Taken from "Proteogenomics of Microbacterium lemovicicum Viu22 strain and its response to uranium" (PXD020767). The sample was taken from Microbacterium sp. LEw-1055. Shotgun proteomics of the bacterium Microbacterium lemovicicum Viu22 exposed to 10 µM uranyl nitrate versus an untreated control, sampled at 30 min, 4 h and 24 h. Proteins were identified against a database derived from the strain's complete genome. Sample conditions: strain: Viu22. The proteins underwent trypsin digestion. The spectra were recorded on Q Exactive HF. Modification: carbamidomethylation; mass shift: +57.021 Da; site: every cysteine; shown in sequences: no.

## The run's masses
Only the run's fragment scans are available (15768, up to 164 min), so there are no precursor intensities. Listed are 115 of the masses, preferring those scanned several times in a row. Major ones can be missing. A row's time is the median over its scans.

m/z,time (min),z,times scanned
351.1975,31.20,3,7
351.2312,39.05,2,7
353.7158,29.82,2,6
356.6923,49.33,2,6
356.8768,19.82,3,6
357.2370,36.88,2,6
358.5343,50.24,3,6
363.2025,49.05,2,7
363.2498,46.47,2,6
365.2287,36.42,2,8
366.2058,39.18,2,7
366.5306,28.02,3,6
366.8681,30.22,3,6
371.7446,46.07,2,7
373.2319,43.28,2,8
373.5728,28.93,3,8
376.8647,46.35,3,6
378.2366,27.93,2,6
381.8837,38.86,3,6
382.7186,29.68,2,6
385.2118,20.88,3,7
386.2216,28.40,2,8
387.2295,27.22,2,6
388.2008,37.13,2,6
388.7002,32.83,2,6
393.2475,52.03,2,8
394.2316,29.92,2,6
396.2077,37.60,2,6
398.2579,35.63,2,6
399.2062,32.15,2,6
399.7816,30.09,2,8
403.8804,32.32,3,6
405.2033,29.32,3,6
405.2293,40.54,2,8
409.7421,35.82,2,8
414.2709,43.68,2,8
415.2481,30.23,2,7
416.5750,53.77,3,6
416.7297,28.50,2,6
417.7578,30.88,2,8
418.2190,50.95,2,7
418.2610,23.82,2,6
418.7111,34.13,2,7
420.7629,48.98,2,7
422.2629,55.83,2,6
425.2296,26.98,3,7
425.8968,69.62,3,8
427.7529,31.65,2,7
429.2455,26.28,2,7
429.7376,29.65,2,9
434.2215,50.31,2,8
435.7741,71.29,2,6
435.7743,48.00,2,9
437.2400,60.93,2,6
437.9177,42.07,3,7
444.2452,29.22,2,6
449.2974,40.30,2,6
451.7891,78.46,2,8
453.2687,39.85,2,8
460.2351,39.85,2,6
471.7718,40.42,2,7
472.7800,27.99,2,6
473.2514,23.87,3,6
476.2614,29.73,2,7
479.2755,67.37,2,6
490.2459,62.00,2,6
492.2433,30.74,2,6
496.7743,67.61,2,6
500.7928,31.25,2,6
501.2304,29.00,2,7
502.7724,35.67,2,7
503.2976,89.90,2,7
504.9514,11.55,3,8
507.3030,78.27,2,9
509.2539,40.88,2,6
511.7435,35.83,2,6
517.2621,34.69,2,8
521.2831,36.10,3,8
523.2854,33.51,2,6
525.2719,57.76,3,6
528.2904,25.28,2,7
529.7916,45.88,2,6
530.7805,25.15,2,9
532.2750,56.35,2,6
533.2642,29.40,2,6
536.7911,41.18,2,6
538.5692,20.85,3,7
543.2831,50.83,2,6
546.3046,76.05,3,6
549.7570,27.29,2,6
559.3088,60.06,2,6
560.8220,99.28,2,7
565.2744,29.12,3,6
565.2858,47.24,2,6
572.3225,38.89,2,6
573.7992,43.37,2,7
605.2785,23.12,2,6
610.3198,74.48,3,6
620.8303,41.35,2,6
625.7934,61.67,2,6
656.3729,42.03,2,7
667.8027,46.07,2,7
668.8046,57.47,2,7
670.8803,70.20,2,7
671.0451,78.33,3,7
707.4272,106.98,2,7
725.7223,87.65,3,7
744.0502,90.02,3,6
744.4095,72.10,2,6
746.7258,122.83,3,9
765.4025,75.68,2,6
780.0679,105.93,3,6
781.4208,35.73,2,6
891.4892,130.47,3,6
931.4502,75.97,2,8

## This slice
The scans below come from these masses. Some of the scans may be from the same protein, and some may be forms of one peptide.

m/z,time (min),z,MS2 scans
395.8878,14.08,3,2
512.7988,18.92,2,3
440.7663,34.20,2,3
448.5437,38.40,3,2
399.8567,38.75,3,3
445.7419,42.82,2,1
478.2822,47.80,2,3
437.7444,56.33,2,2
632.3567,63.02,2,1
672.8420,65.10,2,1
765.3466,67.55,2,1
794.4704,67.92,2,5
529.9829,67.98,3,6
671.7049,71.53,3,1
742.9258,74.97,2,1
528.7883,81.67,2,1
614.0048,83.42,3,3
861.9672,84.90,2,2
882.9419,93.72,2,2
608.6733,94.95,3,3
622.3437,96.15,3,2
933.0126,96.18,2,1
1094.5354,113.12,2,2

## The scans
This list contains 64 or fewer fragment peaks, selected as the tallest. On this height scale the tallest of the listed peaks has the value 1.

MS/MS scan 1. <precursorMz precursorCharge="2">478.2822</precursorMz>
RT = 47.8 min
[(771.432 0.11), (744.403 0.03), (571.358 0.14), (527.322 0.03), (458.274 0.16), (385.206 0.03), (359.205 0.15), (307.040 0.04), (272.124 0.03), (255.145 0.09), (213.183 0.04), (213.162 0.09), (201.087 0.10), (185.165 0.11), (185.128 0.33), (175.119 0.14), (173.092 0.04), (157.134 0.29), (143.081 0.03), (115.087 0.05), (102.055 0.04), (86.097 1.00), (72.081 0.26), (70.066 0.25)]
Labelled peaks:
y1	175.119
y3	359.205
y4	458.274
y5	571.358
y7	771.432
b2	185.128
b4	385.206
y2-NH3	255.145
a2	157.134
int(AA-CO)	115.087
int(AA)	143.081
int(AE-CO)	173.092
int(LV-CO)	185.165
int(AE)	201.087
int(LV)	213.162
int(AAE)	272.124
immonium P	70.066
immonium V	72.081
immonium L/I	86.097
immonium E	102.055
First choice: LAAELVSPR, probability 99%

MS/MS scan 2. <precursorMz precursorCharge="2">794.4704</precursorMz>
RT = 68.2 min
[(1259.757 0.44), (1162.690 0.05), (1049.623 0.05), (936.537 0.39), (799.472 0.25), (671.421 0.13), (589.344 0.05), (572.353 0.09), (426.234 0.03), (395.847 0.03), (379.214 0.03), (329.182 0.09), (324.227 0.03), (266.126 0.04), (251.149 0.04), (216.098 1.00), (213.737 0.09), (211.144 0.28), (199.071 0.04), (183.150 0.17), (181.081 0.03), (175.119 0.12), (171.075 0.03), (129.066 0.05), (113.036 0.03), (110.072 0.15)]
Labelled peaks:
y1	175.119
y5	572.353
y6	671.421
y7	799.472
y8	936.537
y9	1049.623
y11	1259.757
b2	216.098
b3	329.182
b4	426.234
b2-NH3	199.071
int(IP-CO)	183.150
int(IP)	211.144
int(IH)	251.149
int(HQ)	266.126
int(IPL)	324.227
int(PLIHQ)	589.344
immonium H	110.072
First choice: TNIPLIHQVVVAQR, probability 99%

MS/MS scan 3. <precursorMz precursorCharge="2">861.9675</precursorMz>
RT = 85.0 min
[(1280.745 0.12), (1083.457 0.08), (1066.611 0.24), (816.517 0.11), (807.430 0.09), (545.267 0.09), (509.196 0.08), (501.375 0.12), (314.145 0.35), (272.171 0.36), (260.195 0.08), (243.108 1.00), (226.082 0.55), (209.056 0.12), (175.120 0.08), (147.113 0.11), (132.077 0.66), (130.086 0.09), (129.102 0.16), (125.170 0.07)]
Labelled peaks:
y1	147.113
y2	260.195
y4	501.375
y7	816.517
y9	1066.611
y11	1280.745
b2	243.108
b3	314.145
y1-H2O	129.102
y1-NH3	130.086
b2-NH3	226.082
First choice: NQAETLSYSIDKLIK, probability 99%

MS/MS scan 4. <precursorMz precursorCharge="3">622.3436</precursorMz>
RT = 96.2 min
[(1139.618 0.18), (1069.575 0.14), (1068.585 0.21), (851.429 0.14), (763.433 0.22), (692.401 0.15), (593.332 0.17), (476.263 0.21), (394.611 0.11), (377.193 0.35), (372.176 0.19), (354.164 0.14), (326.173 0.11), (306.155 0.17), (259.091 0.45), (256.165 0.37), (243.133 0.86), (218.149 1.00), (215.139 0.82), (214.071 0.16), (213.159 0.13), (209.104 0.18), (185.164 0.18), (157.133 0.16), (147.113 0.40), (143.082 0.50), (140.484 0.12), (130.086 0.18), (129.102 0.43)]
Labelled peaks:
y1	147.113
y2	218.149
y5	593.332
y6	692.401
y7	763.433
y10	1068.585
y11	1139.618
b2	143.082
b3	256.165
y1-H2O	129.102
y1-NH3	130.086
int(LV-CO)	185.164
int(AH)	209.104
int(LV)	213.159
int(LE-CO)	215.139
int(LE)	243.133
int(EE)	259.091
int(PAH)	306.155
int(LEE-H2O)	354.164
int(LEE)	372.176
int(APAH)	377.193
int(PAHAV)	476.263
First choice: AALEELVAPAHAVFLDAK, probability 99%

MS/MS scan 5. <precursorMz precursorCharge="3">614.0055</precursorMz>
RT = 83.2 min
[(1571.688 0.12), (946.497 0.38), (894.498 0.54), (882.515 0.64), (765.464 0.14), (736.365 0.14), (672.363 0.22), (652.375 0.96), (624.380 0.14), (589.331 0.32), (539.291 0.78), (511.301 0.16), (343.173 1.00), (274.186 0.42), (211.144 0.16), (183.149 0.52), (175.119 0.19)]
Labelled peaks:
y1	175.119
y2	274.186
y5	589.331
y6	736.365
y8	946.497
b3	343.173
b5	539.291
b6	652.375
b7	765.464
b8	894.498
y6-CH4SO	672.363
a5	511.301
a6	624.380
int(PL-CO)	183.149
int(PL)	211.144
First choice: RADPVILEPLM(ox)SVEVR, probability 99%

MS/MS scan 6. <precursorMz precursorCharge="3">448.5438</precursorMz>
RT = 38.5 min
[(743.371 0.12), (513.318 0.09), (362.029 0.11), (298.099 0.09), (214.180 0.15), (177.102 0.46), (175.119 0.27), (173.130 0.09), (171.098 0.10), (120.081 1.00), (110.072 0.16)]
Labelled peaks:
y1	175.119
y5	513.318
y7	743.371
a2	177.102
int(CH)	298.099
immonium H	110.072
immonium F	120.081
First choice: GFVCHDDGAPLR, probability 90%

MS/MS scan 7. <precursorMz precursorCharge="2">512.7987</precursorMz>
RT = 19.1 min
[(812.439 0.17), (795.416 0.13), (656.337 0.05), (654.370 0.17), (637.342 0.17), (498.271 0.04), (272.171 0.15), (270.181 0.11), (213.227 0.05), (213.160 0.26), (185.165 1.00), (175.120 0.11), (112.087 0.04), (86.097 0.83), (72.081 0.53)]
Labelled peaks:
y1	175.120
y2	272.171
y5	654.370
y7	812.439
b2	213.160
b3	270.181
y5-NH3	637.342
y7-NH3	795.416
a2	185.165
immonium V	72.081
immonium L/I	86.097
immonium R-NH3	112.087
First choice: VIGTPERPR, probability 99%

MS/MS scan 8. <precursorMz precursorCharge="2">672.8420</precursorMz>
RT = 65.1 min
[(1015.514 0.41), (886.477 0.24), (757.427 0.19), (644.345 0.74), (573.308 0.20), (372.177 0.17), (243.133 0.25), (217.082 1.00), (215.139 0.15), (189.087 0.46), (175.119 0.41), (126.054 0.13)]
Labelled peaks:
y1	175.119
y5	573.308
y6	644.345
y7	757.427
y8	886.477
y9	1015.514
b2	217.082
a2	189.087
int(EI-CO)	215.139
int(EI)	243.133
int(EIE)	372.177
First choice: SEIEEIANNAVR, probability 99%

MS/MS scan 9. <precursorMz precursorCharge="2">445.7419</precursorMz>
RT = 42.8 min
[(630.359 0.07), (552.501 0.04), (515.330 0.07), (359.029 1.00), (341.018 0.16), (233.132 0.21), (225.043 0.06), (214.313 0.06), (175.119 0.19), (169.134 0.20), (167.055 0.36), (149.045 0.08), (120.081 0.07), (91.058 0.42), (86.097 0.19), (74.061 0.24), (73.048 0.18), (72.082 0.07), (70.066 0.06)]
Labelled peaks:
y1	175.119
y4	515.330
y5	630.359
a2	233.132
immonium V	72.082
immonium L/I	86.097
First choice: M(ox)LDQLVR, probability 98%

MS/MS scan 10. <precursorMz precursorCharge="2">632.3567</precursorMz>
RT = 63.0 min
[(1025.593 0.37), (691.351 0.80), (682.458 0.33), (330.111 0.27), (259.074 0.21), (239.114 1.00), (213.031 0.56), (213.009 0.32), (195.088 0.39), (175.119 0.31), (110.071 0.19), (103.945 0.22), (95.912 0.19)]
Labelled peaks:
y1	175.119
y6	682.458
y9	1025.593
b2	239.114
immonium H	110.071
First choice: THDLDAPILIR, probability 90%

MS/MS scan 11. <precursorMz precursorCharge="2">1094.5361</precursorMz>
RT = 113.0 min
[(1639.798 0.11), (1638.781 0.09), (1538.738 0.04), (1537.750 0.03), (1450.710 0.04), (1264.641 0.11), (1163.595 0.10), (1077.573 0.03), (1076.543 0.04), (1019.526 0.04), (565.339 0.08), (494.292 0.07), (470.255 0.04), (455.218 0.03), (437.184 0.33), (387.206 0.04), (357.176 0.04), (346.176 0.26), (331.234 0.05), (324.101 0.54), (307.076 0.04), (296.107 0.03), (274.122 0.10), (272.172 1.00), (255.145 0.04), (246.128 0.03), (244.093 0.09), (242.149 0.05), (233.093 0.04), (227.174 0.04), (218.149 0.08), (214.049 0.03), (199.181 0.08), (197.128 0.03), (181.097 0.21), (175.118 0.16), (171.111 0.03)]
Labelled peaks:
y2	218.149
y3	331.234
y4	494.292
y5	565.339
y9	1019.526
y10	1076.543
y11	1163.595
y12	1264.641
y13	1450.710
y14	1537.750
y15	1638.781
b2	324.101
b3	437.184
a2	296.107
int(CLI)	387.206
First choice: YCLITSWTSGPELDAYIAK, probability 99%

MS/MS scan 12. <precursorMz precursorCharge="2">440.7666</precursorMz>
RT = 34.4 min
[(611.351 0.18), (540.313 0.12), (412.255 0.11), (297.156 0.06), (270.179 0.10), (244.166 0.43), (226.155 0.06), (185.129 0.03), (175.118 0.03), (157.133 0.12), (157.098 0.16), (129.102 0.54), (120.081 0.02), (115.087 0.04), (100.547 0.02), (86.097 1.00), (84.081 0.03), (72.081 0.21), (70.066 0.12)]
Labelled peaks:
y2	244.166
y4	412.255
y6	540.313
y7	611.351
b2	157.098
b3	270.179
y2-H2O	226.155
a2	129.102
int(LA-CO)	157.133
int(LA)	185.129
int(AGAP)	297.156
immonium P	70.066
immonium V	72.081
immonium K-NH3	84.081
immonium L/I	86.097
First choice: GVLAGAPAPK, probability 99%

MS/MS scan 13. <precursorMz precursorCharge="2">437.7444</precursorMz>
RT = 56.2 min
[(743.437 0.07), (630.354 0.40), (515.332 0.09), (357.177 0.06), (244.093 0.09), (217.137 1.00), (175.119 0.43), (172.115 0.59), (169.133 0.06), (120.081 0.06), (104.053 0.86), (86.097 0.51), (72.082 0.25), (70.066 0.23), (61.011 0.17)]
Compared with scan 9, the neutral mass is about 16.00 Da lighter. Recurring here: that scan's y1, y4 and y5.
Labelled peaks:
y1	175.119
y4	515.332
y5	630.354
y6	743.437
a2	217.137
int(DQ)	244.093
int(LDQ)	357.177
immonium V	72.082
immonium L/I	86.097
immonium M	104.053
First choice: MLDQLVR, probability 98%

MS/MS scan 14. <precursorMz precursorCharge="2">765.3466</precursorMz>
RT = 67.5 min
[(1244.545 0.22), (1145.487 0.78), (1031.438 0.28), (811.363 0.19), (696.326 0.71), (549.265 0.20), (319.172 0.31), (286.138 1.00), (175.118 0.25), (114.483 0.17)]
Labelled peaks:
y1	175.118
y3	319.172
y5	549.265
y6	696.326
y7	811.363
y9	1031.438
y10	1145.487
y11	1244.545
b3	286.138
First choice: GDIVNGYDFTEGSR, probability 99%

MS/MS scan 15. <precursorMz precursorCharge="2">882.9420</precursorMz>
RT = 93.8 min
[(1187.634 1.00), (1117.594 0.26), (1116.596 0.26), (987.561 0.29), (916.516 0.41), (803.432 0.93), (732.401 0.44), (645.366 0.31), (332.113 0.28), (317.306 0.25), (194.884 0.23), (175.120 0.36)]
Labelled peaks:
y1	175.120
y7	645.366
y8	732.401
y9	803.432
y10	916.516
y11	987.561
y12	1116.596
y13	1187.634
y12 13C	1117.594
First choice: FSDEVAEALASGAVTAAR, probability 90%

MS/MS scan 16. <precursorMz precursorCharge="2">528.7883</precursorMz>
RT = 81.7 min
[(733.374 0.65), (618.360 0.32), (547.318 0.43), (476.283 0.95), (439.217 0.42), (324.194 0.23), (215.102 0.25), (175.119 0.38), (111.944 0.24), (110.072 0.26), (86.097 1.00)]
Labelled peaks:
y1	175.119
y4	476.283
y5	547.318
y6	618.360
y7	733.374
b3	324.194
b4	439.217
int(VD)	215.102
immonium L/I	86.097
First choice: (pyro)-QLVDAATSLR, probability 99%

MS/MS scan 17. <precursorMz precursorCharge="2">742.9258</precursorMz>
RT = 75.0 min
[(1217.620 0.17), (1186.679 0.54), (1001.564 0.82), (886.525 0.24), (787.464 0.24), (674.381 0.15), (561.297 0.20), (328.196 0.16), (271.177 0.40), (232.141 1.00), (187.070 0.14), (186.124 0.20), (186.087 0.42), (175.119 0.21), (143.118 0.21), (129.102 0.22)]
Labelled peaks:
y1	175.119
y2	232.141
y5	561.297
y6	674.381
y7	787.464
y8	886.525
y9	1001.564
y11	1186.679
b3	186.087
int(GK)	186.124
First choice: GAGLGKDVLLLTDGR, probability 99%

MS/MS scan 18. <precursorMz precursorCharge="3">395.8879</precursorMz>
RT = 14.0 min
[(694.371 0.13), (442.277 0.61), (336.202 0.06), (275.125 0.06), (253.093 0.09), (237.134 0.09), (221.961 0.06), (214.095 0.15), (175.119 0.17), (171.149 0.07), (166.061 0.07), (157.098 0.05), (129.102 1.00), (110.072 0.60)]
Labelled peaks:
y1	175.119
y4	442.277
y6	694.371
b2	157.098
a2	129.102
int(VH)	237.134
int(HD)	253.093
int(HH)	275.125
int(VVH)	336.202
immonium H	110.072
First choice: GVVVHHDPVAR, probability 90%

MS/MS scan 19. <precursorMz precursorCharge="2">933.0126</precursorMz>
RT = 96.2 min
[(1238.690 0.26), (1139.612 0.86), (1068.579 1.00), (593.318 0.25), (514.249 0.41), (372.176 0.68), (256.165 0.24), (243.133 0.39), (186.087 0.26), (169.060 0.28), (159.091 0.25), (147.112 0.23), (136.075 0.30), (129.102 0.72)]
The same neutral mass as scan 4, in a different charge state and at about the same time. Recurring here: scan 4's b3, y1, y5, y10 and y11.
Labelled peaks:
y1	147.112
y5	593.318
y10	1068.579
y11	1139.612
y12	1238.690
b3	256.165
b5	514.249
y1-H2O	129.102
int(LE)	243.133
int(LEE)	372.176
First choice: AALEELVAPAHAVFLDAK, probability 90%

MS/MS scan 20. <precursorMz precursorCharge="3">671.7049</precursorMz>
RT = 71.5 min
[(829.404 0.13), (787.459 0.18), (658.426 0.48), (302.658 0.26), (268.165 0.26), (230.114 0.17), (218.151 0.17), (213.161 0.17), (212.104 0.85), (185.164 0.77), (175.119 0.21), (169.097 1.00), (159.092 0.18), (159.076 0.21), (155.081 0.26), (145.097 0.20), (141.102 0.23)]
Labelled peaks:
y1	175.119
y6	658.426
y7	787.459
b2	213.161
a2	185.164
First choice: LVIERDTVDGQEGTLVLR, probability 60%

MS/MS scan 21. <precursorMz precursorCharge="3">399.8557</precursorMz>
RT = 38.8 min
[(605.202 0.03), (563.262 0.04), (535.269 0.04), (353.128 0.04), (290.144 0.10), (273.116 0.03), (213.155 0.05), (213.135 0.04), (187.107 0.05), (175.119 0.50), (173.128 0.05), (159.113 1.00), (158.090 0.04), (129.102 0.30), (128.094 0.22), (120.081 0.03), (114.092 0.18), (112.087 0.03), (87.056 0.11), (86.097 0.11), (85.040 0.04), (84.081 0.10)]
Labelled peaks: nothing assigned
First choice: no confident match

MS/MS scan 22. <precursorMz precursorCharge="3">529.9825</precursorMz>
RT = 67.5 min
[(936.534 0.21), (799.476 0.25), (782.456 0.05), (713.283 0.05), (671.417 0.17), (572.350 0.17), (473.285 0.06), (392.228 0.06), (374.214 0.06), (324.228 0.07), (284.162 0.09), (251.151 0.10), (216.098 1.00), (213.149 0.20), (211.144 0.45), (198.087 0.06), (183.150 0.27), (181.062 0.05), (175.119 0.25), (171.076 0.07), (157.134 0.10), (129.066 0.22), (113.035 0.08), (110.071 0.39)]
Same neutral mass as scan 2, at another charge. The peaks in common include scan 2's b2, y1, y5, y6, y7 and y8.
Labelled peaks:
y1	175.119
y3	374.214
y4	473.285
y5	572.350
y6	671.417
y7	799.476
y8	936.534
b2	216.098
y7-NH3	782.456
b2-H2O	198.087
int(IP-CO)	183.150
int(IP)	211.144
int(IH)	251.151
int(IPL)	324.228
immonium H	110.071
First choice: TNIPLIHQVVVAQR, probability 99%

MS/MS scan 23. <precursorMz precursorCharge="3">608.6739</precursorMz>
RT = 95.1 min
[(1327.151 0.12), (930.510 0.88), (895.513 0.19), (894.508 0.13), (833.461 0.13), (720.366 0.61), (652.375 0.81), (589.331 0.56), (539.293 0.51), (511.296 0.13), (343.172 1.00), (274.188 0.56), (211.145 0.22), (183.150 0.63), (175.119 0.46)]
Relative to scan 5, this peptide measures about 15.99 Da lighter. Shared peaks include that scan's b3, b5, b6, b8, y1, y2 and y5. Moved by the same mass: scan 5's y6 to 720.366, y8 to 930.510.
Labelled peaks:
y1	175.119
y2	274.188
y5	589.331
y6	720.366
y7	833.461
y8	930.510
b3	343.172
b5	539.293
b6	652.375
b8	894.508
a5	511.296
int(PL-CO)	183.150
int(PL)	211.145
First choice: RADPVILEPLMSVEVR, probability 99%

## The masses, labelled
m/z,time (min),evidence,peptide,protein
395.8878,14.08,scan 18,GVVVHHDPVAR,-
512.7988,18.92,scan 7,VIGTPERPR,-
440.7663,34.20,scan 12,GVLAGAPAPK,-
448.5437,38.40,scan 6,GFVCHDDGAPLR,phzE1
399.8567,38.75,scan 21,no label,-
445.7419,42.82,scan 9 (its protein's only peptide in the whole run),M(ox)LDQLVR,Phage shock protein A (A0A4Y3QHX8) (rests on one peptide)
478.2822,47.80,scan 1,LAAELVSPR,-
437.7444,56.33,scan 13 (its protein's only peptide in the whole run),MLDQLVR,Phage shock protein A (A0A4Y3QHX8) (rests on one peptide)
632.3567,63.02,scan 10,THDLDAPILIR,phzE1
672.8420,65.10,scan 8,SEIEEIANNAVR,-
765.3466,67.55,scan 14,GDIVNGYDFTEGSR,3-deoxy-7-phosphoheptulonate synthase class II (A0ACD4B9R7)
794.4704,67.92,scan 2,TNIPLIHQVVVAQR,rplD
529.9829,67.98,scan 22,TNIPLIHQVVVAQR,rplD
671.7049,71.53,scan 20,LVIERDTVDGQEGTLVLR (uncertain),-
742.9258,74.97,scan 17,GAGLGKDVLLLTDGR,ilvD
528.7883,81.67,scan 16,(pyro)-QLVDAATSLR,-
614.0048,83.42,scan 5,RADPVILEPLM(ox)SVEVR,-
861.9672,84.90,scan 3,NQAETLSYSIDKLIK,-
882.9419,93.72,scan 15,FSDEVAEALASGAVTAAR,-
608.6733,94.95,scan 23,RADPVILEPLMSVEVR,-
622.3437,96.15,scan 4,AALEELVAPAHAVFLDAK,-
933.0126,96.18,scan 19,AALEELVAPAHAVFLDAK,-
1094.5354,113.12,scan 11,YCLITSWTSGPELDAYIAK,-

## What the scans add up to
- Scans 6 and 10: 2 peptides of anthranilate synthase (phzE1, A0A4Y3QI58, Microbacterium testaceum). These scans cover residues 71-82 and 335-345 of its 659 residues.